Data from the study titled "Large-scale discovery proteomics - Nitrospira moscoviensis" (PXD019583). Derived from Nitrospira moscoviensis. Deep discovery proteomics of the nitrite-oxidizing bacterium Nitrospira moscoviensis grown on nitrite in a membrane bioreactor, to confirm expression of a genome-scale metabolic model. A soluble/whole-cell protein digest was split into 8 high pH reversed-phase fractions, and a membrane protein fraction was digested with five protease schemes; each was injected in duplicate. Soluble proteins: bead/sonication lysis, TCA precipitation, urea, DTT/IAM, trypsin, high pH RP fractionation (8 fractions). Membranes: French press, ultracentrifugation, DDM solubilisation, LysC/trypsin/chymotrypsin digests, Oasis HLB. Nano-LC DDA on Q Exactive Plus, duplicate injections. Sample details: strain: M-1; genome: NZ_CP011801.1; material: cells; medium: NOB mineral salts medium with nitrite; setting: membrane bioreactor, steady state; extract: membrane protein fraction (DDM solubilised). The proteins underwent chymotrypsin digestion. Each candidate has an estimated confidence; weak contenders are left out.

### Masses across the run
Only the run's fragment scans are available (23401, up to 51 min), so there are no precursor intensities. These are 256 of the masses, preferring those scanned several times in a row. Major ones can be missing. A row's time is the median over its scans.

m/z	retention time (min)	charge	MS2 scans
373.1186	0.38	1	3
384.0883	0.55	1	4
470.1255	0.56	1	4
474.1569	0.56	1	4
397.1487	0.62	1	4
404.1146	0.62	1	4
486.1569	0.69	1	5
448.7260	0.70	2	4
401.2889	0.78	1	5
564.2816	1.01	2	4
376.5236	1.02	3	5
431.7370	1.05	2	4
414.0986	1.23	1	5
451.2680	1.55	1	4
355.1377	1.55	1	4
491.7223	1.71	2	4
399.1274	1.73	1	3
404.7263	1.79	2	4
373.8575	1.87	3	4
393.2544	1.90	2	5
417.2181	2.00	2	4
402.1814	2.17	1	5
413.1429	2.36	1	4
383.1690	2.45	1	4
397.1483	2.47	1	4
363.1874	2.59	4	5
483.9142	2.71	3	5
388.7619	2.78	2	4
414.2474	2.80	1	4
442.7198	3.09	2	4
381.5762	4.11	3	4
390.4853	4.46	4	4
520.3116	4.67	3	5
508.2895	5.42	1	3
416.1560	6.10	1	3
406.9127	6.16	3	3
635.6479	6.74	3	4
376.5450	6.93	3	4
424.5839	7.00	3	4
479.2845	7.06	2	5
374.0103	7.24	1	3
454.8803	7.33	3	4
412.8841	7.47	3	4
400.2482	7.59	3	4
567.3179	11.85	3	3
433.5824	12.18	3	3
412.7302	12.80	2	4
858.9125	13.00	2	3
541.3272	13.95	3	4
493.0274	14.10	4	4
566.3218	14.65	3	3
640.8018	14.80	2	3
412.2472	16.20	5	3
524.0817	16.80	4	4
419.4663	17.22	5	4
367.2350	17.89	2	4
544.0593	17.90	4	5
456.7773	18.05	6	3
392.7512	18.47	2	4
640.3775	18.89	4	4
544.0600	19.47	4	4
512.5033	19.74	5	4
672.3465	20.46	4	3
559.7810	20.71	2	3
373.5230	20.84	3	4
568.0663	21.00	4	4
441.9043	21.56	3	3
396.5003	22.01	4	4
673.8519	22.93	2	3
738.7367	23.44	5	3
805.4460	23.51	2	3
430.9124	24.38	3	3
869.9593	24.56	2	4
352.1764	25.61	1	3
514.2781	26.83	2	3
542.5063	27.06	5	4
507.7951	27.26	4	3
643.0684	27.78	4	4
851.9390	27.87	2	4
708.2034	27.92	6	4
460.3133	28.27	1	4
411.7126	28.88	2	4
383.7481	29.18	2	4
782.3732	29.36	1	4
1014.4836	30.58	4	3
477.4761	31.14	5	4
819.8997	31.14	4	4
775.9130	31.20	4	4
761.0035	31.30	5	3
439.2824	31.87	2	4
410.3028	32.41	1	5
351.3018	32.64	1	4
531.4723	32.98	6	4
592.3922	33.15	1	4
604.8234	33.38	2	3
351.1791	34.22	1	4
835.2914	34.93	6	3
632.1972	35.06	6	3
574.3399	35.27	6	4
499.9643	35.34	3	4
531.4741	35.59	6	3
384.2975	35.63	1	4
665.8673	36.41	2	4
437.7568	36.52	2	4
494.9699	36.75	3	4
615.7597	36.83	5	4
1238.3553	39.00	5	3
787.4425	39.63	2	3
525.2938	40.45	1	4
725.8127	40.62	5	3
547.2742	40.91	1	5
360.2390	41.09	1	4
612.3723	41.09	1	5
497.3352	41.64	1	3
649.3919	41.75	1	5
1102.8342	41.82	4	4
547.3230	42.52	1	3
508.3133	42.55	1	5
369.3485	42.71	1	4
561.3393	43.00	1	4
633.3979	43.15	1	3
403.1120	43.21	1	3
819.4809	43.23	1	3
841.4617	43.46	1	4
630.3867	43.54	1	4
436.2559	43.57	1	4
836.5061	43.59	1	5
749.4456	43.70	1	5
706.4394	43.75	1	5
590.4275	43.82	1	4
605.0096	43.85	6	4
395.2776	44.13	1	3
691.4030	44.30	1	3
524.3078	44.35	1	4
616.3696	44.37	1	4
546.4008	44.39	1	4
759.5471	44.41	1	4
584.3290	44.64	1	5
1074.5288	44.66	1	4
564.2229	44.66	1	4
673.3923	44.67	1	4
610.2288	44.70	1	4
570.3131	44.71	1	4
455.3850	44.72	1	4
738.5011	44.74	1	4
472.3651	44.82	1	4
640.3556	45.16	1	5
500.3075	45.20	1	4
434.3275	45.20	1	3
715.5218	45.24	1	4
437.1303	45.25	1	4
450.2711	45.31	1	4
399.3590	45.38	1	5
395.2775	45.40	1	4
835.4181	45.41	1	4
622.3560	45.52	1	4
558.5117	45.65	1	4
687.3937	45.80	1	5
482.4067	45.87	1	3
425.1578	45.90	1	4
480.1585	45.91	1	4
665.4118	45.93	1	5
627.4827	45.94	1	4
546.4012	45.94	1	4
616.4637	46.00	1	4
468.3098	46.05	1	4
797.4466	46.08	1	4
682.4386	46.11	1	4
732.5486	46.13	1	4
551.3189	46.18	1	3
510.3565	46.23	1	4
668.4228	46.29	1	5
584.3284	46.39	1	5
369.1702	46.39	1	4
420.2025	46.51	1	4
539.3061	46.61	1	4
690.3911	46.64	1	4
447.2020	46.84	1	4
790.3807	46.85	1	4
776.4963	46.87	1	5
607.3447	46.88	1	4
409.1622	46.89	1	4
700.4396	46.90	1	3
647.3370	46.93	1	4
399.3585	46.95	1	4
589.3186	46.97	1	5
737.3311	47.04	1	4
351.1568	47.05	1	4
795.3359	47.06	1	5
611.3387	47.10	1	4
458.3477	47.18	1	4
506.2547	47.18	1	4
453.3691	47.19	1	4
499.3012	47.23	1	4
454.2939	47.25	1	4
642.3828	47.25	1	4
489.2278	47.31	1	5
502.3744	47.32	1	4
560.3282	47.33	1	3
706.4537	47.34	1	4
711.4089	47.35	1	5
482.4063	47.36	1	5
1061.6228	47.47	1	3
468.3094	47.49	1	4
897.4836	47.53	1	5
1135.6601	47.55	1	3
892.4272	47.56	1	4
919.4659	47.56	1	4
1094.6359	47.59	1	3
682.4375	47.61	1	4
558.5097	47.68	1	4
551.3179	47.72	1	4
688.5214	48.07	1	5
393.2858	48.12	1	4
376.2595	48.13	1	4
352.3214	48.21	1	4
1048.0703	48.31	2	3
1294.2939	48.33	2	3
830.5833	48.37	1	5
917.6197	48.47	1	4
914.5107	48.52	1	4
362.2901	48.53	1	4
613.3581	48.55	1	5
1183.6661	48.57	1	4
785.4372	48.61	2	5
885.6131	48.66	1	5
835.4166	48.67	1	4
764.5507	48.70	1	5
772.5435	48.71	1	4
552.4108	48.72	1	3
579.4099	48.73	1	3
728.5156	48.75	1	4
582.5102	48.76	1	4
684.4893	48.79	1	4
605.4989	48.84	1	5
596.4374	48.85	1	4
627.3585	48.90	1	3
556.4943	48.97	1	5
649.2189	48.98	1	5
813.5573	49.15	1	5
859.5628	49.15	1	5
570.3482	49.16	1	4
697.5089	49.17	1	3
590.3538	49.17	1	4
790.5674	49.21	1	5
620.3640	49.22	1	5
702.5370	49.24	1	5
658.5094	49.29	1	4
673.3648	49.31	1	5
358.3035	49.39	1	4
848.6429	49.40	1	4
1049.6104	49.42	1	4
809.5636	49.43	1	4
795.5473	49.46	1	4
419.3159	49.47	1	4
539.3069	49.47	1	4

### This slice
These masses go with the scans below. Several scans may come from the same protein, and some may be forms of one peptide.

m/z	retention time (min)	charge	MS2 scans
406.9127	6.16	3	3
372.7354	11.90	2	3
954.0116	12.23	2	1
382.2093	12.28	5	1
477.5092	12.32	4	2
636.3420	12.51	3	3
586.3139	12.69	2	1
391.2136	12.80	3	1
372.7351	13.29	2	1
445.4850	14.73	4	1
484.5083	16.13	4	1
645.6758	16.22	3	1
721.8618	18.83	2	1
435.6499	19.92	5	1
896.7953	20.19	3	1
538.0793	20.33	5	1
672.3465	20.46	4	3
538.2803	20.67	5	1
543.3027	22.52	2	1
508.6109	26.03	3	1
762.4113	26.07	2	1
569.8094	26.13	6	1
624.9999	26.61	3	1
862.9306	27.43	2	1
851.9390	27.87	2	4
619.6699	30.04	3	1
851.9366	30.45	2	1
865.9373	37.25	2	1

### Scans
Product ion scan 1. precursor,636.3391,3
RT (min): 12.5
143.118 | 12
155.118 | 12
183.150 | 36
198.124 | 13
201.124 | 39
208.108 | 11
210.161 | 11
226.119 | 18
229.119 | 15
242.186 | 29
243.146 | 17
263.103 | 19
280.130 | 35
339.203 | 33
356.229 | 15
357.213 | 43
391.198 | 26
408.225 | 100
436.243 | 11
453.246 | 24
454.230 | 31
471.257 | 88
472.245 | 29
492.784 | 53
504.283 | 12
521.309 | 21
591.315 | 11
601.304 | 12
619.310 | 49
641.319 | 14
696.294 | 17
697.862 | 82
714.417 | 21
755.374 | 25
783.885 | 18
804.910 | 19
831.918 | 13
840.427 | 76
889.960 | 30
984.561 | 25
Peptide candidates: {"KVAVDGHTDNRPIRSEL": 0.90}
Source protein: Putative Outer membrane protein, OmpA/MotB family (NITMOv2_0198, A0A0K2G6R5)
Annotated peaks:
504.283: y4
714.417: y6 +PI
984.561: y8 +NR
492.784: y8++
697.862: y12++
755.374: y13++ +D
804.910: y14++ +V
840.427: y15++ +A
889.960: y16++ +V
831.918: y15-NH3++
210.161: b2-H2O

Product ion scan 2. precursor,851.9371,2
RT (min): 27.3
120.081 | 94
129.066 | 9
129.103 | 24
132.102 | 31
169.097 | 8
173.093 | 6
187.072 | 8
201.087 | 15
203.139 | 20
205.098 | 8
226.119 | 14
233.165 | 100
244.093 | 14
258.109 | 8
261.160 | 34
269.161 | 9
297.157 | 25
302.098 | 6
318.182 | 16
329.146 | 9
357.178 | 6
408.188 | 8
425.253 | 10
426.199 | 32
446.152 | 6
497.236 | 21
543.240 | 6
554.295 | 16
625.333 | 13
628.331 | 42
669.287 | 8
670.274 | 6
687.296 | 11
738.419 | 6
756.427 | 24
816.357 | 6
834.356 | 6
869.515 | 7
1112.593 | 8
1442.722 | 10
Peptide candidates: {"LFGSGEDQLKPAGAEAL": 0.99}
Source protein: Putative Outer membrane protein, OmpA/MotB family (NITMOv2_0198, A0A0K2G6R5)
Annotated peaks:
132.102: y1 +L
203.139: y2 +A
628.331: y7
756.427: y8 +K
869.515: y9 +L
1112.593: y11 +DQ
1442.722: y15
261.160: b2 +LF
318.182: b3 +G
738.419: y8-H2O
816.357: b8-H2O
233.165: a2
129.066: int. AG
169.097: int. PA
173.093: int. AE-CO
187.072: int. GE
201.087: int. AE
205.098: int. FG
226.119: int. PAG
244.093: int. DQ
258.109: int. GAE
297.157: int. PAGA
302.098: int. GED
329.146: int. AGAE
357.178: int. DQL
426.199: int. PAGAE
497.236: int. PAGAEA
120.081: immonium F

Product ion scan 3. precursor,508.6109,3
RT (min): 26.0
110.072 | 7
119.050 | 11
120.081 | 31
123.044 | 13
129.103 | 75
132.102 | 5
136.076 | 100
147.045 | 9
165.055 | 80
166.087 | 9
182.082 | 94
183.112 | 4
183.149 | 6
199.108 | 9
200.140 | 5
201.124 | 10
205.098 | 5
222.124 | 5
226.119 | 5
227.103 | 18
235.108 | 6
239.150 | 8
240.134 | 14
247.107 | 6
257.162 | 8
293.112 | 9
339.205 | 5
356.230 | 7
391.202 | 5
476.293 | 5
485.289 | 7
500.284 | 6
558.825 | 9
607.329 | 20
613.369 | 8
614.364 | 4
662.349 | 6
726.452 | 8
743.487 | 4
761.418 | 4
Peptide candidates: {"KQVGSILKDFPEY": 0.99}
Source protein: Putative Outer membrane protein, OmpA/MotB family (NITMOv2_0198, A0A0K2G6R5)
Annotated peaks:
182.082: y1 +Y
257.162: b2 +KQ
356.230: b3 +V
500.284: b5 +GS
613.369: b6 +I
726.452: b7 +L
485.289: b9++ +KD
558.825: b10++ +F
293.112: y2-H2O
239.150: b2-H2O
240.134: b2-NH3
339.205: b3-NH3
183.112: int. SI-H2O
199.108: int. PE-CO
201.124: int. SI
227.103: int. PE
391.202: int. KDF
120.081: immonium F
136.076: immonium Y

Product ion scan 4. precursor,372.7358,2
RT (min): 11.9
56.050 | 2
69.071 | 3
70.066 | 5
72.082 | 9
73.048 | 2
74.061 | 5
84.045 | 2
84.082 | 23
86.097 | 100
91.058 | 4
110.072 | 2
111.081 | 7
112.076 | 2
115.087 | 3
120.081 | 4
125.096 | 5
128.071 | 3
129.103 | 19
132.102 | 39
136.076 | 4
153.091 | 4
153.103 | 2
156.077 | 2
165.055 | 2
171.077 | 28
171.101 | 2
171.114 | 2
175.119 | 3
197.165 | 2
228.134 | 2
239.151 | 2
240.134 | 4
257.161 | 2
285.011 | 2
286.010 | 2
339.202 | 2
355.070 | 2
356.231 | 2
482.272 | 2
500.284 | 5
Compared with scan 3, the neutral mass is about 779.35 Da lighter. The peaks in common include scan 3's b2, b3 and b5.
Peptide candidates: {"KQVGSIL": 0.70}
Source protein: Putative Outer membrane protein, OmpA/MotB family (NITMOv2_0198, A0A0K2G6R5), if the peptide is right
Annotated peaks:
132.102: y1 +L
257.161: b2 +KQ
356.231: b3 +V
500.284: b5 +GS
239.151: b2-H2O
240.134: b2-NH3
339.202: b3-NH3
482.272: b5-H2O
228.134: int. QV
72.082: immonium V
84.045: immonium Q-NH3
84.082: immonium K-NH3
86.097: immonium L/I

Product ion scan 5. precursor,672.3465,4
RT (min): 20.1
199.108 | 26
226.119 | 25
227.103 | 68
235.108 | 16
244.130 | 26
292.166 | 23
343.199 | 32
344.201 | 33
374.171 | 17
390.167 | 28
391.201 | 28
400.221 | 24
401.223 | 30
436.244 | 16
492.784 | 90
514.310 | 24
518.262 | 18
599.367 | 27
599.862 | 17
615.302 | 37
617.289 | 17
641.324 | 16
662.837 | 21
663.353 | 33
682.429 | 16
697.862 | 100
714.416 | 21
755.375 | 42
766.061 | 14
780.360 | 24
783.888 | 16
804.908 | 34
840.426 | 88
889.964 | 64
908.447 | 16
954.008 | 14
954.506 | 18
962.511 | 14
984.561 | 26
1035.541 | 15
Relative to scan 1, this peptide measures about 779.36 Da heavier. Recurring here: scan 1's y6, y8, y8++, y12++, y13++, y14++, y15++ and y16++.
Peptide candidates: {"KDFPEYKVAVDGHTDNRPIRSEL": 0.99}
Source protein: Putative Outer membrane protein, OmpA/MotB family (NITMOv2_0198, A0A0K2G6R5)
Annotated peaks:
714.416: y6
984.561: y8 +NR
492.784: y8++
697.862: y12++
755.375: y13++ +D
804.908: y14++ +V
840.426: y15++ +A
889.964: y16++ +V
954.008: y17++ +K
1035.541: y18++ +Y
766.061: y20+++ +PE
244.130: b2 +KD
391.201: b3 +F
617.289: b5 +PE
780.360: b6 +Y
908.447: b7 +K
226.119: b2-H2O
227.103: b2-NH3
374.171: b3-NH3
292.166: int. YK
390.167: int. PEY
518.262: int. PEYK
954.506: y17++ iso1

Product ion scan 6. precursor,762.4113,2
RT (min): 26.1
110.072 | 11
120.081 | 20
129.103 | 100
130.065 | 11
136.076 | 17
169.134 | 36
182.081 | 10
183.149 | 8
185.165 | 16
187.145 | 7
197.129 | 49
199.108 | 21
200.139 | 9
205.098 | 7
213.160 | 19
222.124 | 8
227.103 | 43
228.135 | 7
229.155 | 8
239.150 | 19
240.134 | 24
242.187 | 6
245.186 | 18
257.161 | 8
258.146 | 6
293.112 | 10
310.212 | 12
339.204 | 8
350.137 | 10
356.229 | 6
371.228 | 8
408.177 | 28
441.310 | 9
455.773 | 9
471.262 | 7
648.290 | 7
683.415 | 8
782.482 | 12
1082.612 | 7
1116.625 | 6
Same neutral mass as scan 3, in a different charge state and at about the same time. Recurring here: that scan's b2, b3 and y1.
Peptide candidates: {"KQVGSILKDFPEY": 0.90}
Source protein: Putative Outer membrane protein, OmpA/MotB family (NITMOv2_0198, A0A0K2G6R5)
Annotated peaks:
182.081: y1 +Y
408.177: y3 +PE
257.161: b2 +KQ
356.229: b3 +V
1116.625: b10
293.112: y2-H2O
239.150: b2-H2O
240.134: b2-NH3
339.204: b3-NH3
258.146: int. GSI
371.228: int. GSIL
120.081: immonium F
136.076: immonium Y

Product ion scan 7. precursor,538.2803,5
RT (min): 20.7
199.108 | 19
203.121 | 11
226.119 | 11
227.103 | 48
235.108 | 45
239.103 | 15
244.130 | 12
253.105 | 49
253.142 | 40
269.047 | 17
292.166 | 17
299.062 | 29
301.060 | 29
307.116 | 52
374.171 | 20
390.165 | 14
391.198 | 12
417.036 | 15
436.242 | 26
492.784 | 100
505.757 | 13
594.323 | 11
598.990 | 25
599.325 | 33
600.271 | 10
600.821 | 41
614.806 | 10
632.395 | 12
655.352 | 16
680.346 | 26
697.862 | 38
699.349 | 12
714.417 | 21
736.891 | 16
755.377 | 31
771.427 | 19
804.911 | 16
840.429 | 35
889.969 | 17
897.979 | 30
Peptide candidates: {"KDFPEYKVAVDGHTDNRPIRSEL isolated at M+1": 0.90}
Source protein: Putative Outer membrane protein, OmpA/MotB family (NITMOv2_0198, A0A0K2G6R5)
Annotated peaks:
714.417: y6
492.784: y8++ +NR
600.821: y10++ +TD
697.862: y12++ +GH
755.377: y13++ +D
804.911: y14++ +V
840.429: y15++ +A
889.969: y16++ +V
244.130: b2 +KD
391.198: b3 +F
226.119: b2-H2O
227.103: b2-NH3
374.171: b3-NH3
600.271: b5-NH3
292.166: int. YK
390.165: int. PEY

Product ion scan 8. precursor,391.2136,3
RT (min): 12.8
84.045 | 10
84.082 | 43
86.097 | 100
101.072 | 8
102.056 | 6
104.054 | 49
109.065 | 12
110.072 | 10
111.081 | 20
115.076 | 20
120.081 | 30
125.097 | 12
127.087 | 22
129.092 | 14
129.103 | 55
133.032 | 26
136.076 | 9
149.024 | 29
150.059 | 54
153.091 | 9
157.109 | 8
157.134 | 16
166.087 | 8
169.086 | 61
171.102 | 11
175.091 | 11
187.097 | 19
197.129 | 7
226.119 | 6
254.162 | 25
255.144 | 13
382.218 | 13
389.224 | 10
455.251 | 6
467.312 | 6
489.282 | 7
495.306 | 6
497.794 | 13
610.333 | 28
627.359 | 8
Peptide candidates: {"RPQIDKGNIM": 0.99}
Source protein: Putative Outer membrane protein, OmpA/MotB family (NITMOv2_0198, A0A0K2G6R5)
Annotated peaks:
150.059: y1 +M
254.162: b2 +RP
382.218: b3 +Q
495.306: b4 +I
610.333: b5 +D
455.251: b8++ +KGN
389.224: b7-H2O++
467.312: a4
84.045: immonium Q-NH3
84.082: immonium K-NH3
86.097: immonium L/I
101.072: immonium Q
104.054: immonium M

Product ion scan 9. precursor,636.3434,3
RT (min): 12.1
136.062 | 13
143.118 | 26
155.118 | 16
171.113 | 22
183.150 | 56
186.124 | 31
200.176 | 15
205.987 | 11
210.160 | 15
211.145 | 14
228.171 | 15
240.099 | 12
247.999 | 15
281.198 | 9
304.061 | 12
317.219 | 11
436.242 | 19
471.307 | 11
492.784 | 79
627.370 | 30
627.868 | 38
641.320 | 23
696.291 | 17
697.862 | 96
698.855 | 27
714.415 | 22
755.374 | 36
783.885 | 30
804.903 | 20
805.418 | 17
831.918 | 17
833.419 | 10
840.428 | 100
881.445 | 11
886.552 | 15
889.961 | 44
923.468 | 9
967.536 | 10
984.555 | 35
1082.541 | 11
Same precursor as scan 1 and at about the same time. Shared peaks include scan 1's y6, y8, y8++, y12++, y13++, y14++, y15++ and y16++.
Peptide candidates: {"KVAVDGHTDNRPIRSEL": 0.90}
Source protein: Putative Outer membrane protein, OmpA/MotB family (NITMOv2_0198, A0A0K2G6R5)
Annotated peaks:
714.415: y6
984.555: y8 +NR
492.784: y8++
697.862: y12++
755.374: y13++ +D
804.903: y14++ +V
840.428: y15++ +A
889.961: y16++ +V
228.171: b2 +KV
967.536: y8-NH3
831.918: y15-NH3++
881.445: y16-NH3++
210.160: b2-H2O
211.145: b2-NH3
281.198: b3-H2O
200.176: a2
143.118: int. VA-CO
171.113: int. VA

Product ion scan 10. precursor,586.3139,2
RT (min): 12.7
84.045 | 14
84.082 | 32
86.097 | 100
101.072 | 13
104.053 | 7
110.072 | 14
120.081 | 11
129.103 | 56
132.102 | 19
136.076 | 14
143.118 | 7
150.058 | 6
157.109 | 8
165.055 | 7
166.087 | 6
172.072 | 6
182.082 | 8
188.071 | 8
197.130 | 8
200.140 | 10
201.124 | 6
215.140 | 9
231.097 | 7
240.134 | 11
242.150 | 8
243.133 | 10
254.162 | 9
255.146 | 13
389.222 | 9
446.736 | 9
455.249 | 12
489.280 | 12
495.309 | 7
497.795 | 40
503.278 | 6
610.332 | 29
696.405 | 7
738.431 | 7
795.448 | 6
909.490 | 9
The same neutral mass as scan 8, in a different charge state and at about the same time. Shared peaks include scan 8's b2, b4, b5, b8++ and y1.
Peptide candidates: {"RPQIDKGNIM": 0.90}
Source protein: Putative Outer membrane protein, OmpA/MotB family (NITMOv2_0198, A0A0K2G6R5)
Annotated peaks:
150.058: y1 +M
254.162: b2 +RP
495.309: b4 +QI
610.332: b5 +D
738.431: b6 +K
795.448: b7 +G
909.490: b8 +N
455.249: b8++
389.222: b7-H2O++
446.736: b8-NH3++
503.278: b9-NH3++
84.045: immonium Q-NH3
84.082: immonium K-NH3
86.097: immonium L/I
101.072: immonium Q
104.053: immonium M

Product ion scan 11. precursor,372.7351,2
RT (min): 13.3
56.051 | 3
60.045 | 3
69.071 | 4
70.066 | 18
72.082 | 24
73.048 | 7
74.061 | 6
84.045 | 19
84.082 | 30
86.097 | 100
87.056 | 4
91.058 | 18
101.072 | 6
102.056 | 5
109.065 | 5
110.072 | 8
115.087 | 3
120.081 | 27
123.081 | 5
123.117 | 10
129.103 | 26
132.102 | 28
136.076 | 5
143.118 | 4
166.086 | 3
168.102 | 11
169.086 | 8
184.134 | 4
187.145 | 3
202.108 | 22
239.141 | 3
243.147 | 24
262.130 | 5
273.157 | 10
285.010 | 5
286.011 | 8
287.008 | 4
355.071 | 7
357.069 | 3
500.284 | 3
Peptide candidates: none found

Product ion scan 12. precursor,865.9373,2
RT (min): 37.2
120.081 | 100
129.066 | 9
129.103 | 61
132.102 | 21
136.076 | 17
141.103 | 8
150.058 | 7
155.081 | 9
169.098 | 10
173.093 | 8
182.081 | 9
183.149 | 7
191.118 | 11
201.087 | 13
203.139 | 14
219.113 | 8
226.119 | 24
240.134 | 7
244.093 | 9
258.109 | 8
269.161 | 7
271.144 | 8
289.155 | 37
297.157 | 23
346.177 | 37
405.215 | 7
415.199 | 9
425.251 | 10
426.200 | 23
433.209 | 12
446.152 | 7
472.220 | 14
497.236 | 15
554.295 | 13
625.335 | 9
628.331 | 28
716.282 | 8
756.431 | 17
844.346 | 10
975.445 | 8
Peptide candidates: {"(fo)-LFGSGEDQLKPAGAEAL": 0.40}
Source protein: Putative Outer membrane protein, OmpA/MotB family (NITMOv2_0198, A0A0K2G6R5), if the peptide is right
Annotated peaks:
132.102: y1 +L
203.139: y2 +A
628.331: y7
756.431: y8 +K
289.155: b2 +(fo)-LF
346.177: b3 +G
433.209: b4 +S
975.445: b9
271.144: b2-H2O
415.199: b4-H2O
472.220: b5-H2O
844.346: b8-H2O
405.215: a4
129.066: int. AG
141.103: int. PA-CO
169.098: int. PA
173.093: int. AE-CO
201.087: int. AE
226.119: int. PAG
244.093: int. DQ
258.109: int. GAE
297.157: int. PAGA
426.200: int. PAGAE
497.236: int. PAGAEA
120.081: immonium F

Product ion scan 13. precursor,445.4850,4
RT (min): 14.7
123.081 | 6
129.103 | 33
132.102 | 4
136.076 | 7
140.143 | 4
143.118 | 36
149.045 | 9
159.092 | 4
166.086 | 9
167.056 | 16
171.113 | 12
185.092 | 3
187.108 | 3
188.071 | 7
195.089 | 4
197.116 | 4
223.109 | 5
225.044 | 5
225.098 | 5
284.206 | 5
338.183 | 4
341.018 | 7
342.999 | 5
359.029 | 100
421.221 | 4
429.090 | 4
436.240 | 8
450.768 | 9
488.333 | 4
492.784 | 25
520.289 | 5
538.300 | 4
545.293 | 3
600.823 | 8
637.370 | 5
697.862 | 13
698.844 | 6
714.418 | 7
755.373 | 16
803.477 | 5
Relative to scan 1, the neutral mass is about 128.08 Da lighter. Shared peaks include that scan's y6, y8++, y12++ and y13++.
Peptide candidates: {"VAVDGHTDNRPIRSEL": 0.90}
Source protein: Putative Outer membrane protein, OmpA/MotB family (NITMOv2_0198, A0A0K2G6R5)
Annotated peaks:
132.102: y1 +L
714.418: y6
492.784: y8++ +NR
600.823: y10++ +TD
697.862: y12++ +GH
755.373: y13++ +D
171.113: b2 +VA
143.118: a2

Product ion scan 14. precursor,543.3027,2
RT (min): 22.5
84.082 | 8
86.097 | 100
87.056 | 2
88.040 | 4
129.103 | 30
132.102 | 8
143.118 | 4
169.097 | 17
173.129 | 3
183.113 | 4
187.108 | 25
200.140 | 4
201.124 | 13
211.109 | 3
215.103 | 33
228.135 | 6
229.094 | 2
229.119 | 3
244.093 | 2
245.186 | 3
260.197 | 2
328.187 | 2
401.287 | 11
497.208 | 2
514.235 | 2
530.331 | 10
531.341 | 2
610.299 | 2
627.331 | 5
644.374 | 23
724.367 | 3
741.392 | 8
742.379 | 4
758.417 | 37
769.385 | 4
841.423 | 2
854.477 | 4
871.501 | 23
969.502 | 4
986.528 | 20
Peptide candidates: {"VDLNNERLL": 0.99}
Source protein: Putative Outer membrane protein, OmpA/MotB family (NITMOv2_0198, A0A0K2G6R5)
Annotated peaks:
132.102: y1 +L
245.186: y2 +L
401.287: y3 +R
530.331: y4 +E
644.374: y5 +N
758.417: y6 +N
871.501: y7 +L
986.528: y8 +D
215.103: b2 +VD
328.187: b3 +L
841.423: b7
741.392: y6-NH3
854.477: y7-NH3
969.502: y8-NH3
187.108: a2
200.140: int. LN-CO
201.124: int. DL-CO
228.135: int. LN
229.094: int. NN
229.119: int. DL
244.093: int. NE
514.235: int. NNER
86.097: immonium L/I
87.056: immonium N
88.040: immonium D

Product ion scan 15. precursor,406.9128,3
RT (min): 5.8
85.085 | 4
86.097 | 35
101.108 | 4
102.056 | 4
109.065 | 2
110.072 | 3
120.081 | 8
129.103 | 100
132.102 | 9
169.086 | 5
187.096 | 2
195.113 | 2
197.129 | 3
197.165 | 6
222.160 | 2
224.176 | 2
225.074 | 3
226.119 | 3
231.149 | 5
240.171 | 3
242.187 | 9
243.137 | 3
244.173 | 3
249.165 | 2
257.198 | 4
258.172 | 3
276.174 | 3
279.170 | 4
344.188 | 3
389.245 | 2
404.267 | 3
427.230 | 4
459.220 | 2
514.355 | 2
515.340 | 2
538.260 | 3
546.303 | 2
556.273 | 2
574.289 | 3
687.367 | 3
Peptide candidates: {"KKKFPSNKEL": 0.90}
Source protein: Putative Outer membrane protein, OmpA/MotB family (NITMOv2_0198, A0A0K2G6R5)
Annotated peaks:
132.102: y1 +L
389.245: y3 +KE
687.367: y6 +PSN
344.188: y6++
257.198: b2 +KK
129.103: b2++
243.137: y2-H2O
240.171: b2-NH3
514.355: b4-H2O
515.340: b4-NH3
258.172: b4-NH3++
101.108: a1
276.174: int. KF
404.267: int. KKF
427.230: int. PSNK
459.220: int. SNKE
556.273: int. PSNKE
86.097: immonium L/I
102.056: immonium E
120.081: immonium F

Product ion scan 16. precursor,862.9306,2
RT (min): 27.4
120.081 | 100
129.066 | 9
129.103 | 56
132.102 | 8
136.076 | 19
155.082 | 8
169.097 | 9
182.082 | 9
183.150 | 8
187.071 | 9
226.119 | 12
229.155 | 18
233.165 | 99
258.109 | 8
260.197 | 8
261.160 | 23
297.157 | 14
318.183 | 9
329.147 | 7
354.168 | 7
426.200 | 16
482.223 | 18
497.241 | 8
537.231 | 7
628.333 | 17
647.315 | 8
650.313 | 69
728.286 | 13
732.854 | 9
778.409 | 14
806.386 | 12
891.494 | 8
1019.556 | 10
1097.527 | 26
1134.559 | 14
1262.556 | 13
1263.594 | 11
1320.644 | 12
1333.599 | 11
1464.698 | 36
Against scan 2, this peptide measures about 21.99 Da heavier. Recurring here: scan 2's b2, b3 and y1. Shifted by that mass: scan 2's y7 to 650.313, y8 to 778.409, y9 to 891.494, y15 to 1464.698.
Peptide candidates: {"LFGSGEDQLKPAGAEAL, carrying a sodium ion in place of a proton (+21.982 Da) at an undetermined site": 0.90}
Source protein: Putative Outer membrane protein, OmpA/MotB family (NITMOv2_0198, A0A0K2G6R5)
Annotated peaks:
132.102: y1 +L
354.168: y3 +E(na)A
482.223: y5 +GA
650.313: y7 +PA
778.409: y8 +K
891.494: y9 +L
1019.556: y10 +Q
1320.644: y13 +GED
1464.698: y15 +GS
732.854: y15++
806.386: y16++ +F
261.160: b2 +LF
318.183: b3 +G
233.165: a2
129.066: int. AG
169.097: int. PA
187.071: int. GE
226.119: int. PAG
297.157: int. PAGA
120.081: immonium F

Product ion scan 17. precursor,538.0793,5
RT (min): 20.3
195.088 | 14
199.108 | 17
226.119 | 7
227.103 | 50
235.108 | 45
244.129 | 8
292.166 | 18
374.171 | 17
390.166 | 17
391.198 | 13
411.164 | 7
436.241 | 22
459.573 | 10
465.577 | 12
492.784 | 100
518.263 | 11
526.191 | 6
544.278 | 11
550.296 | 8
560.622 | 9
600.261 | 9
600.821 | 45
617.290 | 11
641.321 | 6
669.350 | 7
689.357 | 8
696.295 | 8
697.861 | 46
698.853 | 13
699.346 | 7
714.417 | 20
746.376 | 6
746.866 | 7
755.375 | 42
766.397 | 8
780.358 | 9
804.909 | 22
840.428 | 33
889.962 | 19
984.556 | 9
Same neutral mass as scan 5, at another charge and at about the same time. The peaks in common include scan 5's y6, y8, y8++, y12++, y13++, y14++, y15++ and y16++.
Peptide candidates: {"KDFPEYKVAVDGHTDNRPIRSEL": 0.99}
Source protein: Putative Outer membrane protein, OmpA/MotB family (NITMOv2_0198, A0A0K2G6R5)
Annotated peaks:
714.417: y6
984.556: y8 +NR
492.784: y8++
550.296: y9++ +D
600.821: y10++ +T
669.350: y11++ +H
697.861: y12++ +G
465.577: y12+++
755.375: y13++ +D
804.909: y14++ +V
840.428: y15++ +A
560.622: y15+++
889.962: y16++ +V
244.129: b2 +KD
391.198: b3 +F
617.290: b5 +PE
780.358: b6 +Y
746.376: y13-H2O++
746.866: y13-NH3++
226.119: b2-H2O
227.103: b2-NH3
374.171: b3-NH3
600.261: b5-NH3
195.088: int. GH
292.166: int. YK
390.166: int. PEY
411.164: int. DGHT
518.263: int. PEYK

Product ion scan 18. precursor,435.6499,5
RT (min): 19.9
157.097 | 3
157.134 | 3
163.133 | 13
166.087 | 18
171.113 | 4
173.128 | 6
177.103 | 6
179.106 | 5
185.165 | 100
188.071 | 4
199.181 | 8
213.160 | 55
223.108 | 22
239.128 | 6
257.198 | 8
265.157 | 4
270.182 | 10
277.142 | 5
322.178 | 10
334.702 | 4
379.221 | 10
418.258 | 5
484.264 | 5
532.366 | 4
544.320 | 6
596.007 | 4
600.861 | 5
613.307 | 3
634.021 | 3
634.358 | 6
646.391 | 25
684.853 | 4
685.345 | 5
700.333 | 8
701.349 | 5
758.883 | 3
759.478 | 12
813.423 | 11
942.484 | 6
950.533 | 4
Peptide candidates: {"KKKFPSNKELSEARAANAAL isolated at M+1": 0.90}
Source protein: Putative Outer membrane protein, OmpA/MotB family (NITMOv2_0198, A0A0K2G6R5)
Annotated peaks:
379.221: y8++
257.198: b2 +KK
532.366: b4 +KF
544.320: b9++
600.861: b10++ +L
596.007: b16+++
950.533: b17++ +N
634.021: b17+++
634.358: b17+++ iso1

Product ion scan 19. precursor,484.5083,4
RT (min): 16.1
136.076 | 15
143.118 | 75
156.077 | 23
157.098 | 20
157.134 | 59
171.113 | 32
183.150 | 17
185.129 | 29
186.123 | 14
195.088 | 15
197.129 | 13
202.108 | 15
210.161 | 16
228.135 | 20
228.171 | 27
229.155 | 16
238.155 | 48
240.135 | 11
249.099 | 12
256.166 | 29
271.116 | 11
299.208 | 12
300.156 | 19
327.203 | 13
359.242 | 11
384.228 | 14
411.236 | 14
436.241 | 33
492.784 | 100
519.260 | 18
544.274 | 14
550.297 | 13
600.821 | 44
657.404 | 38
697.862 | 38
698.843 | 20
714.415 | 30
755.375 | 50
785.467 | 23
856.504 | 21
Against scan 9, this peptide measures about 28.00 Da heavier. The peaks in common include scan 9's y6, y8++, y12++ and y13++. Shifted by that mass: that scan's b2 to 256.166.
Peptide candidates: {"(fo)-KVAVDGHTDNRPIRSEL": 0.75, "K(fo)VAVDGHTDNRPIRSEL": 0.10}
Too few site-determining ions to place the modification firmly.
Source protein: Putative Outer membrane protein, OmpA/MotB family (NITMOv2_0198, A0A0K2G6R5)
Annotated peaks for the leading candidate:
714.415: y6
492.784: y8++ +NR
550.297: y9++ +D
600.821: y10++ +T
697.862: y12++ +GH
755.375: y13++ +D
157.098: b1 +(fo)-K
256.166: b2 +V
327.203: b3 +A
238.155: b2-H2O
228.171: a2
299.208: a3
143.118: int. VA-CO
171.113: int. VA
195.088: int. GH

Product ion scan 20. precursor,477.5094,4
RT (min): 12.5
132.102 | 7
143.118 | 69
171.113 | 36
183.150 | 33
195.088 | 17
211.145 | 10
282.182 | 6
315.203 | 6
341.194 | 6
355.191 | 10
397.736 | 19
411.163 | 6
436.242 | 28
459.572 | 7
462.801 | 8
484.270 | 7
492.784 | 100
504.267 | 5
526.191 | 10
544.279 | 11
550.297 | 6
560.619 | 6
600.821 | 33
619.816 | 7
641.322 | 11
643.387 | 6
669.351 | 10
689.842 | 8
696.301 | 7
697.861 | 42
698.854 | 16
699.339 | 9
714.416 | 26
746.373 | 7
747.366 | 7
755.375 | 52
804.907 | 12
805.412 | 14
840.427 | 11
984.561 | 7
The same neutral mass as scan 9, in a different charge state and at about the same time. The peaks in common include scan 9's y6, y8, y8++, y12++, y13++, y14++ and y15++.
Peptide candidates: {"KVAVDGHTDNRPIRSEL": 0.99}
Source protein: Putative Outer membrane protein, OmpA/MotB family (NITMOv2_0198, A0A0K2G6R5)
Annotated peaks:
132.102: y1 +L
714.416: y6
984.561: y8 +NR
492.784: y8++
550.297: y9++ +D
600.821: y10++ +T
669.351: y11++ +H
697.861: y12++ +G
755.375: y13++ +D
804.907: y14++ +V
840.427: y15++ +A
560.619: y15+++
484.270: y8-NH3++
746.373: y13-H2O++
211.145: b2-NH3
282.182: b3-NH3
143.118: int. VA-CO
171.113: int. VA
195.088: int. GH
411.163: int. DGHT
805.412: y14++ iso1

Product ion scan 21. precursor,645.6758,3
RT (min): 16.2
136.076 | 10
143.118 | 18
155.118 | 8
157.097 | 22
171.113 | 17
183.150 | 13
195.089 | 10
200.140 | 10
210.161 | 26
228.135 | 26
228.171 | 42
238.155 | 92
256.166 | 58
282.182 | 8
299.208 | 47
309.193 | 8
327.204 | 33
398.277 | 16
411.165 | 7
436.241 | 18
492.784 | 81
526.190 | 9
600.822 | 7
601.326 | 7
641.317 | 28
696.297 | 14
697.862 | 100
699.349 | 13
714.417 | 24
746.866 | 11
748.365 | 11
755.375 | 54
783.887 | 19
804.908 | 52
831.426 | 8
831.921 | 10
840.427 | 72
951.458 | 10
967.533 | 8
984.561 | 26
Compared with scan 20, the neutral mass is about 28.00 Da heavier. Shared peaks include that scan's y6, y8, y8++, y10++, y12++, y13++, y14++ and y15++.
Peptide candidates: {"(fo)-KVAVDGHTDNRPIRSEL": 0.80, "K(fo)VAVDGHTDNRPIRSEL": 0.05}
Too few site-determining ions to place the modification firmly.
Source protein: Putative Outer membrane protein, OmpA/MotB family (NITMOv2_0198, A0A0K2G6R5)
Annotated peaks for the leading candidate:
714.417: y6
984.561: y8 +NR
492.784: y8++
600.822: y10++ +TD
697.862: y12++ +GH
755.375: y13++ +D
804.908: y14++ +V
840.427: y15++ +A
157.097: b1 +(fo)-K
256.166: b2 +V
327.204: b3 +A
951.458: b9
967.533: y8-NH3
746.866: y13-NH3++
831.426: y15-H2O++
831.921: y15-NH3++
238.155: b2-H2O
309.193: b3-H2O
228.171: a2
299.208: a3
143.118: int. VA-CO
171.113: int. VA
195.089: int. GH
411.165: int. DGHT
601.326: y10++ iso1

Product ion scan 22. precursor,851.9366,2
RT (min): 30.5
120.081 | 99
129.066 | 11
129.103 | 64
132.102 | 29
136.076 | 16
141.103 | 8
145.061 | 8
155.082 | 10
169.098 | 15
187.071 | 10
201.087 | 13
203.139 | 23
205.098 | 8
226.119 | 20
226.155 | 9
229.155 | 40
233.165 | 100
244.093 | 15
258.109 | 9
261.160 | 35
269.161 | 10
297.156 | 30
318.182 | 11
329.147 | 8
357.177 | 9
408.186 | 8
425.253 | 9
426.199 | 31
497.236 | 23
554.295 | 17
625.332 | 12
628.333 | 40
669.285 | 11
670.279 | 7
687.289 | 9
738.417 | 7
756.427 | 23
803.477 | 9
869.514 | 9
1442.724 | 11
Same precursor as scan 2, but 3 min later. The peaks in common include that scan's b2, b3, y1, y2, y7, y8, y9 and y15.
Peptide candidates: {"LFGSGEDQLKPAGAEAL": 0.90}
Source protein: Putative Outer membrane protein, OmpA/MotB family (NITMOv2_0198, A0A0K2G6R5)
Annotated peaks:
132.102: y1 +L
203.139: y2 +A
628.333: y7
756.427: y8 +K
869.514: y9 +L
1442.724: y15
261.160: b2 +LF
318.182: b3 +G
738.417: y8-H2O
233.165: a2
129.066: int. AG
141.103: int. PA-CO
145.061: int. GS
169.098: int. PA
187.071: int. GE
201.087: int. AE
205.098: int. FG
226.119: int. PAG
226.155: int. KP
244.093: int. DQ
258.109: int. GAE
297.156: int. PAGA
329.147: int. AGAE
357.177: int. DQL
426.199: int. PAGAE
497.236: int. PAGAEA
120.081: immonium F

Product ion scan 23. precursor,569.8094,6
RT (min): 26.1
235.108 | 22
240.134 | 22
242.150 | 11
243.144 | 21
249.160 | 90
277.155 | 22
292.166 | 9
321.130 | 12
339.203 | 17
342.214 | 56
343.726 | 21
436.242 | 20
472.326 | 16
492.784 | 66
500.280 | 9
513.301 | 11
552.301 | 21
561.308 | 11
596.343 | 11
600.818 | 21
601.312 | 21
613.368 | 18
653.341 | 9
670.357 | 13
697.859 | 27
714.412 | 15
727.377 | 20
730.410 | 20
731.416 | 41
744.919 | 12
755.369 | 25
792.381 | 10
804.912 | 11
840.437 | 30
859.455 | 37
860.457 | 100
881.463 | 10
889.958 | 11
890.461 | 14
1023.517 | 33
Peptide candidates: {"KQVGSILKDFPEYKVAVDGHTDNRPIRSEL isolated at M+2": 0.90}
Source protein: Putative Outer membrane protein, OmpA/MotB family (NITMOv2_0198, A0A0K2G6R5)
Annotated peaks:
714.412: y6
492.784: y8++ +NR
600.818: y10++ +TD
697.859: y12++ +GH
755.369: y13++ +D
804.912: y14++ +V
840.437: y15++ +A
889.958: y16++ +V
500.280: b5
613.368: b6 +I
881.463: y16-NH3++
240.134: b2-NH3
339.203: b3-NH3
596.343: b6-NH3
890.461: y16++ iso1

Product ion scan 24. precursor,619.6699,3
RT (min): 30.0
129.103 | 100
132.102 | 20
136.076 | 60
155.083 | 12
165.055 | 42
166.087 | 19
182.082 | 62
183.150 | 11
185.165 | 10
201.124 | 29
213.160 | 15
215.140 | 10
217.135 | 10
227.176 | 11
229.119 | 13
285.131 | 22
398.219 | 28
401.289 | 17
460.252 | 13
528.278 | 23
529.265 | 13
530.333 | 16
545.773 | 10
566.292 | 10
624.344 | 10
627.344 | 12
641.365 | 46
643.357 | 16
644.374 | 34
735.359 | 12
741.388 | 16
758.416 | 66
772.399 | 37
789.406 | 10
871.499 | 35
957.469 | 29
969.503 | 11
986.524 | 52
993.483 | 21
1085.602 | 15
Compared with scan 14, the neutral mass is about 771.40 Da heavier. The peaks in common include scan 14's y1, y3, y4, y5, y6, y7 and y8.
Peptide candidates: {"IDKGNIMVDLNNERLL": 0.99}
Source protein: Putative Outer membrane protein, OmpA/MotB family (NITMOv2_0198, A0A0K2G6R5)
Annotated peaks:
132.102: y1 +L
401.289: y3 +RL
530.333: y4 +E
644.374: y5 +N
758.416: y6 +N
871.499: y7 +L
986.524: y8 +D
1085.602: y9 +V
229.119: b2 +ID
528.278: b5 +KGN
641.365: b6 +I
772.399: b7 +M
227.176: y2-H2O
627.344: y5-NH3
741.388: y6-NH3
969.503: y8-NH3
624.344: b6-NH3
201.124: a2

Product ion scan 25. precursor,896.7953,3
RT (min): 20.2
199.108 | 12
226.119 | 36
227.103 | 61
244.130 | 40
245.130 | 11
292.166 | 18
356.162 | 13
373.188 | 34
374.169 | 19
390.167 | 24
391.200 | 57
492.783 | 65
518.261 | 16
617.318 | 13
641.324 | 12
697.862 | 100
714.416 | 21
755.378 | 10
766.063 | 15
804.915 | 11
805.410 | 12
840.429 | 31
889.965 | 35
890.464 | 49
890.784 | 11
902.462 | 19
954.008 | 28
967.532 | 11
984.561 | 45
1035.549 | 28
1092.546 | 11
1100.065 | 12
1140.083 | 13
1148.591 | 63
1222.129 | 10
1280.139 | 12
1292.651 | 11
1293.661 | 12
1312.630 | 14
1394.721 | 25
Peptide candidates: {"KDFPEYKVAVDGHTDNRPIRSEL isolated at M+2": 0.95}
Source protein: Putative Outer membrane protein, OmpA/MotB family (NITMOv2_0198, A0A0K2G6R5)
Annotated peaks:
714.416: y6
984.561: y8 +NR
492.783: y8++
1394.721: y12
697.862: y12++
755.378: y13++ +D
804.915: y14++ +V
840.429: y15++ +A
889.965: y16++ +V
954.008: y17++ +K
1035.549: y18++ +Y
1100.065: y19++ +E
1148.591: y20++ +P
766.063: y20+++
1222.129: y21++ +F
244.130: b2 +KD
391.200: b3 +F
1292.651: b11
967.532: y8-NH3
1140.083: y20-NH3++
226.119: b2-H2O
227.103: b2-NH3
373.188: b3-H2O
374.169: b3-NH3
245.130: int. FP
292.166: int. YK
390.167: int. PEY
518.261: int. PEYK
805.410: y14++ iso1
890.464: y16++ iso1
1293.661: b11 iso1

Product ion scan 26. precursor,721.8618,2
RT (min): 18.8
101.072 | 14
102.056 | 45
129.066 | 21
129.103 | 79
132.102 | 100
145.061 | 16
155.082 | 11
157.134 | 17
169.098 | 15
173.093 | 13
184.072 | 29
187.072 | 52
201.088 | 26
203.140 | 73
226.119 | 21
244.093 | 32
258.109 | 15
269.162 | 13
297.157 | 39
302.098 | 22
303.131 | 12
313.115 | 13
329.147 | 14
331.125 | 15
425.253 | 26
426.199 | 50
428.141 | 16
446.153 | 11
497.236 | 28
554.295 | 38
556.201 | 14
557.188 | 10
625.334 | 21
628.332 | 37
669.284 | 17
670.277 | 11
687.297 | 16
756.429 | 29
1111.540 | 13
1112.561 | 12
Against scan 22, the neutral mass is about 260.15 Da lighter. The peaks in common include that scan's y1, y2, y7 and y8.
Peptide candidates: {"GSGEDQLKPAGAEAL": 0.99}
Source protein: Putative Outer membrane protein, OmpA/MotB family (NITMOv2_0198, A0A0K2G6R5)
Annotated peaks:
132.102: y1 +L
203.140: y2 +A
628.332: y7
756.429: y8 +K
145.061: b2 +GS
331.125: b4 +GE
446.153: b5 +D
687.297: b7 +QL
1111.540: b12
184.072: b3-H2O
313.115: b4-H2O
428.141: b5-H2O
556.201: b6-H2O
557.188: b6-NH3
669.284: b7-H2O
303.131: a4
226.119: int. PAG
258.109: int. GAE
297.157: int. PAGA
302.098: int. GED
329.147: int. AGAE
426.199: int. PAGAE
497.236: int. PAGAEA
101.072: immonium Q
102.056: immonium E

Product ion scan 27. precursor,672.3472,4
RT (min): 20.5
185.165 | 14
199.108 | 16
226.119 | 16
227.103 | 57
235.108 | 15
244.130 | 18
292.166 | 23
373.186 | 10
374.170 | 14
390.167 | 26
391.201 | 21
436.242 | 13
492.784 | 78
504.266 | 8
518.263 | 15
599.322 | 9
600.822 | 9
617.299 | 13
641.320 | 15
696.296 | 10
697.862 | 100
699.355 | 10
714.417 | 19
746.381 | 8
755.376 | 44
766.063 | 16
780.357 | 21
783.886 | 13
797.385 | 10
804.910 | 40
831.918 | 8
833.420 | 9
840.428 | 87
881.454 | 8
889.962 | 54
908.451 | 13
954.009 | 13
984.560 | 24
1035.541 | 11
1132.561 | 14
Same neutral mass as scan 17, at another charge and at about the same time. The peaks in common include scan 17's y8, y8++, y10++, y12++, y13++, y14++, y15++ and y16++.
Peptide candidates: {"KDFPEYKVAVDGHTDNRPIRSEL": 0.99}
Source protein: Putative Outer membrane protein, OmpA/MotB family (NITMOv2_0198, A0A0K2G6R5)
Annotated peaks:
714.417: y6
984.560: y8 +NR
492.784: y8++
600.822: y10++ +TD
697.862: y12++ +GH
755.376: y13++ +D
804.910: y14++ +V
840.428: y15++ +A
889.962: y16++ +V
954.009: y17++ +K
1035.541: y18++ +Y
766.063: y20+++ +PE
244.130: b2 +KD
391.201: b3 +F
617.299: b5 +PE
780.357: b6 +Y
908.451: b7 +K
504.266: b8++ +V
831.918: y15-NH3++
881.454: y16-NH3++
226.119: b2-H2O
227.103: b2-NH3
373.186: b3-H2O
374.170: b3-NH3
292.166: int. YK
390.167: int. PEY
518.263: int. PEYK

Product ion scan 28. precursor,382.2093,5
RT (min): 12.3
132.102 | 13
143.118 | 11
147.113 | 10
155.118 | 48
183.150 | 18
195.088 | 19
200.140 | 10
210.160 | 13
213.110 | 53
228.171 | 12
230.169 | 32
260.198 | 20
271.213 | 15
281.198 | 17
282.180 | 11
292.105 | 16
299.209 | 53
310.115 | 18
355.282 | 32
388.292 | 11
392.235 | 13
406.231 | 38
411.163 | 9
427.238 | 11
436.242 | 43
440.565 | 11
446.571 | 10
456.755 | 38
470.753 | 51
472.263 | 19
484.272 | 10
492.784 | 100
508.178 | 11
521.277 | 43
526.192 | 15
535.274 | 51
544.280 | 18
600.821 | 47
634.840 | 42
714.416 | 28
Same neutral mass as scan 20, at another charge and at about the same time. Recurring here: that scan's y1, y6, y8++ and y10++.
Peptide candidates: {"KVAVDGHTDNRPIRSEL": 0.90}
Source protein: Putative Outer membrane protein, OmpA/MotB family (NITMOv2_0198, A0A0K2G6R5)
Annotated peaks:
132.102: y1 +L
714.416: y6
492.784: y8++ +NR
600.821: y10++ +TD
446.571: y11+++ +H
228.171: b2 +KV
299.209: b3 +A
484.272: y8-NH3++
210.160: b2-H2O
281.198: b3-H2O
282.180: b3-NH3
271.213: a3
310.115: int. DGH
411.163: int. DGHT

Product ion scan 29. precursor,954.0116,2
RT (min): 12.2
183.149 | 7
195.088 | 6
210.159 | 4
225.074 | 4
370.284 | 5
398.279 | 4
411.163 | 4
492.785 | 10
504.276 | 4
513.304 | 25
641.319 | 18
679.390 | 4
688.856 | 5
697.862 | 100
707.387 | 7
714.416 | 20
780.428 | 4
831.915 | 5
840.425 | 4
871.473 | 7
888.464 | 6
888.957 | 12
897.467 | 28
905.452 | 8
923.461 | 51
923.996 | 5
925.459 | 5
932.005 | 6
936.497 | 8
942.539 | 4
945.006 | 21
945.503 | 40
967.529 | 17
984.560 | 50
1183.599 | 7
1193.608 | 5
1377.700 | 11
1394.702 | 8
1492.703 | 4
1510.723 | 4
The same neutral mass as scan 20, at another charge and at about the same time. The peaks in common include that scan's y6, y8, y8++, y12++ and y15++.
Peptide candidates: {"KVAVDGHTDNRPIRSEL": 0.99}
Source protein: Putative Outer membrane protein, OmpA/MotB family (NITMOv2_0198, A0A0K2G6R5)
Annotated peaks:
504.276: y4
714.416: y6 +PI
984.560: y8 +NR
492.785: y8++
1394.702: y12
697.862: y12++
840.425: y15++ +AVD
398.279: b4
513.304: b5 +D
707.387: b7 +GH
923.461: b9 +TD
1193.608: b11 +NR
780.428: b14++ +PIR
888.464: b16++ +SE
967.529: y8-NH3
1183.599: y10-NH3
1377.700: y12-NH3
688.856: y12-H2O++
1492.703: y13-NH3
831.915: y15-NH3++
210.159: b2-H2O
905.452: b9-H2O
370.284: a4
679.390: a7
945.006: prec-H2O++
945.503: prec-NH3++
195.088: int. GH
411.163: int. DGHT

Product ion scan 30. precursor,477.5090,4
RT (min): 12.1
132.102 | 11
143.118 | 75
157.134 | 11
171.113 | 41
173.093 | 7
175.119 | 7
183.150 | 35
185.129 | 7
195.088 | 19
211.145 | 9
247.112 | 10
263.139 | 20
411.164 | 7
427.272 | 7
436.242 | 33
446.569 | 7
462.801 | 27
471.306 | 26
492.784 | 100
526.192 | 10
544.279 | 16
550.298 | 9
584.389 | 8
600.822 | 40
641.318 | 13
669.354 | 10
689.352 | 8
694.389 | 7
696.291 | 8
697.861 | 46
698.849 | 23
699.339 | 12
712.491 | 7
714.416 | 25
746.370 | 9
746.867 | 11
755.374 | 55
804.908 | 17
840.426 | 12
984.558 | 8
Same neutral mass as scan 9, in a different charge state and at about the same time. Shared peaks include that scan's y6, y8, y8++, y12++, y13++, y14++ and y15++.
Peptide candidates: {"KVAVDGHTDNRPIRSEL": 0.99}
Source protein: Putative Outer membrane protein, OmpA/MotB family (NITMOv2_0198, A0A0K2G6R5)
Annotated peaks:
132.102: y1 +L
714.416: y6
984.558: y8 +NR
492.784: y8++
550.298: y9++ +D
600.822: y10++ +T
669.354: y11++ +H
446.569: y11+++
697.861: y12++ +G
755.374: y13++ +D
804.908: y14++ +V
840.426: y15++ +A
689.352: y12-NH3++
746.370: y13-H2O++
746.867: y13-NH3++
211.145: b2-NH3
143.118: int. VA-CO
171.113: int. VA
195.088: int. GH
411.164: int. DGHT

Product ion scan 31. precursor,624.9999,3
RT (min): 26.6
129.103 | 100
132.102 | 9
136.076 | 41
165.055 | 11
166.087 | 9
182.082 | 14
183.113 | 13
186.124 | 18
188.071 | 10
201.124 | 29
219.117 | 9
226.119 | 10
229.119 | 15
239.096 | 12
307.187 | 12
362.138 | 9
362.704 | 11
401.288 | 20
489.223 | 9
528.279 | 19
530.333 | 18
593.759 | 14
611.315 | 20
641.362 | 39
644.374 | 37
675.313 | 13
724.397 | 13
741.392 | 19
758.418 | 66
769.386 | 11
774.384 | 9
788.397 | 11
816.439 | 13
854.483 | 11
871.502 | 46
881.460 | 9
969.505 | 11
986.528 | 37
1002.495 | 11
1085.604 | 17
Relative to scan 24, this peptide measures about 15.99 Da heavier. Recurring here: scan 24's y1, y3, y4, y5, y6, y7, y8 and y9. Moved by the same mass: that scan's b7 to 788.397.
Peptide candidates: {"IDKGNIM(ox)VDLNNERLL": 0.99}
Source protein: Putative Outer membrane protein, OmpA/MotB family (NITMOv2_0198, A0A0K2G6R5)
Annotated peaks:
132.102: y1 +L
401.288: y3 +RL
530.333: y4 +E
644.374: y5 +N
758.418: y6 +N
871.502: y7 +L
986.528: y8 +D
1085.604: y9 +V
229.119: b2 +ID
528.279: b5 +KGN
641.362: b6 +I
788.397: b7 +M(ox)
1002.495: b9 +VD
741.392: y6-NH3
854.483: y7-NH3
969.505: y8-NH3
724.397: b7-CH4SO
201.124: a2
186.124: int. KG
362.138: int. M(ox)VD

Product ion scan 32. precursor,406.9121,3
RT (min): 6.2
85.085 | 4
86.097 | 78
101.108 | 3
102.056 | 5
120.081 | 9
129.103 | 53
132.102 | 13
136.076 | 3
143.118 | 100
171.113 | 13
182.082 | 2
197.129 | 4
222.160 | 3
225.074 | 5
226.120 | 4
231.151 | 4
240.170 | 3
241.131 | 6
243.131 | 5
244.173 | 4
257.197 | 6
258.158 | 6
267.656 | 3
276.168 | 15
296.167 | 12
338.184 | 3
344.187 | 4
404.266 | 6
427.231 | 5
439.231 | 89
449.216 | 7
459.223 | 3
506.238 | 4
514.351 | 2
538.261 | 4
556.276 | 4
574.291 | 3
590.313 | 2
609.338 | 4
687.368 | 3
Same precursor as scan 15 and at about the same time. Shared peaks include that scan's b2, b2++, y1, y6 and y6++.
Peptide candidates: {"KKKFPSNKEL": 0.90}
Source protein: Putative Outer membrane protein, OmpA/MotB family (NITMOv2_0198, A0A0K2G6R5)
Annotated peaks:
132.102: y1 +L
590.313: y5
687.368: y6 +P
344.187: y6++
257.197: b2 +KK
129.103: b2++
243.131: y2-H2O
240.170: b2-NH3
514.351: b4-H2O
101.108: a1
404.266: int. KKF
427.231: int. PSNK
459.223: int. SNKE
556.276: int. PSNKE
86.097: immonium L/I
102.056: immonium E
120.081: immonium F

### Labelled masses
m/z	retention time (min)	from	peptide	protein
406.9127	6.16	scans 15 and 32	KKKFPSNKEL	Putative Outer membrane protein, OmpA/MotB family (A0A0K2G6R5)
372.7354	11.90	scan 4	KQVGSIL (uncertain)	Putative Outer membrane protein, OmpA/MotB family (A0A0K2G6R5), if the peptide is right
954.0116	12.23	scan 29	KVAVDGHTDNRPIRSEL	Putative Outer membrane protein, OmpA/MotB family (A0A0K2G6R5)
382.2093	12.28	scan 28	KVAVDGHTDNRPIRSEL	Putative Outer membrane protein, OmpA/MotB family (A0A0K2G6R5)
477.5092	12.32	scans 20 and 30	KVAVDGHTDNRPIRSEL	Putative Outer membrane protein, OmpA/MotB family (A0A0K2G6R5)
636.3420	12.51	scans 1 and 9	KVAVDGHTDNRPIRSEL	Putative Outer membrane protein, OmpA/MotB family (A0A0K2G6R5)
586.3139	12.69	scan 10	RPQIDKGNIM	Putative Outer membrane protein, OmpA/MotB family (A0A0K2G6R5)
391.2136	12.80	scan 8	RPQIDKGNIM	Putative Outer membrane protein, OmpA/MotB family (A0A0K2G6R5)
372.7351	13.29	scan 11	unlabelled	-
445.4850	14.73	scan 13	VAVDGHTDNRPIRSEL	Putative Outer membrane protein, OmpA/MotB family (A0A0K2G6R5)
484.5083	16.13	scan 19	(fo)-KVAVDGHTDNRPIRSEL (site uncertain)	Putative Outer membrane protein, OmpA/MotB family (A0A0K2G6R5)
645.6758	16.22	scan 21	(fo)-KVAVDGHTDNRPIRSEL (site uncertain)	Putative Outer membrane protein, OmpA/MotB family (A0A0K2G6R5)
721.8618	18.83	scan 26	GSGEDQLKPAGAEAL	Putative Outer membrane protein, OmpA/MotB family (A0A0K2G6R5)
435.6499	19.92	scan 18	KKKFPSNKELSEARAANAAL isolated at M+1	Putative Outer membrane protein, OmpA/MotB family (A0A0K2G6R5)
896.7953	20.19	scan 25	KDFPEYKVAVDGHTDNRPIRSEL isolated at M+2	Putative Outer membrane protein, OmpA/MotB family (A0A0K2G6R5)
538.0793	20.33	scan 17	KDFPEYKVAVDGHTDNRPIRSEL	Putative Outer membrane protein, OmpA/MotB family (A0A0K2G6R5)
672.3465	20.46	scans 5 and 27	KDFPEYKVAVDGHTDNRPIRSEL	Putative Outer membrane protein, OmpA/MotB family (A0A0K2G6R5)
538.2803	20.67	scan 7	KDFPEYKVAVDGHTDNRPIRSEL isolated at M+1	Putative Outer membrane protein, OmpA/MotB family (A0A0K2G6R5)
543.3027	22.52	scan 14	VDLNNERLL	Putative Outer membrane protein, OmpA/MotB family (A0A0K2G6R5)
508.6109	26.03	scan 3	KQVGSILKDFPEY	Putative Outer membrane protein, OmpA/MotB family (A0A0K2G6R5)
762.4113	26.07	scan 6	KQVGSILKDFPEY	Putative Outer membrane protein, OmpA/MotB family (A0A0K2G6R5)
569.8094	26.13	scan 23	KQVGSILKDFPEYKVAVDGHTDNRPIRSEL isolated at M+2	Putative Outer membrane protein, OmpA/MotB family (A0A0K2G6R5)
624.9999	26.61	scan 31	IDKGNIM(ox)VDLNNERLL	Putative Outer membrane protein, OmpA/MotB family (A0A0K2G6R5)
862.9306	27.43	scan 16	LFGSGEDQLKPAGAEAL and a sodium ion in place of a proton (+21.982 Da), position not fixed by the fragments	Putative Outer membrane protein, OmpA/MotB family (A0A0K2G6R5)
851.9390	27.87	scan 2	LFGSGEDQLKPAGAEAL	Putative Outer membrane protein, OmpA/MotB family (A0A0K2G6R5)
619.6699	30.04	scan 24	IDKGNIMVDLNNERLL	Putative Outer membrane protein, OmpA/MotB family (A0A0K2G6R5)
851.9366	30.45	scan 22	LFGSGEDQLKPAGAEAL	Putative Outer membrane protein, OmpA/MotB family (A0A0K2G6R5)
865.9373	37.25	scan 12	(fo)-LFGSGEDQLKPAGAEAL (only a guess)	Putative Outer membrane protein, OmpA/MotB family (A0A0K2G6R5), if the peptide is right

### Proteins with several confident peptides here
- Scans 1, 2, 3, 5, 6, 7, 8, 9, 10, 13, 14, 15, 16, 17, 18, 19, 20, 21, 22, 23, 24, 25, 26, 27, 28, 29, 30, 31 and 32: 12 peptides of Putative Outer membrane protein, OmpA/MotB family (NITMOv2_0198, A0A0K2G6R5). These scans cover residues 281-299 and 307-373 of its 415 residues. Scans 4 and 12 may belong here too.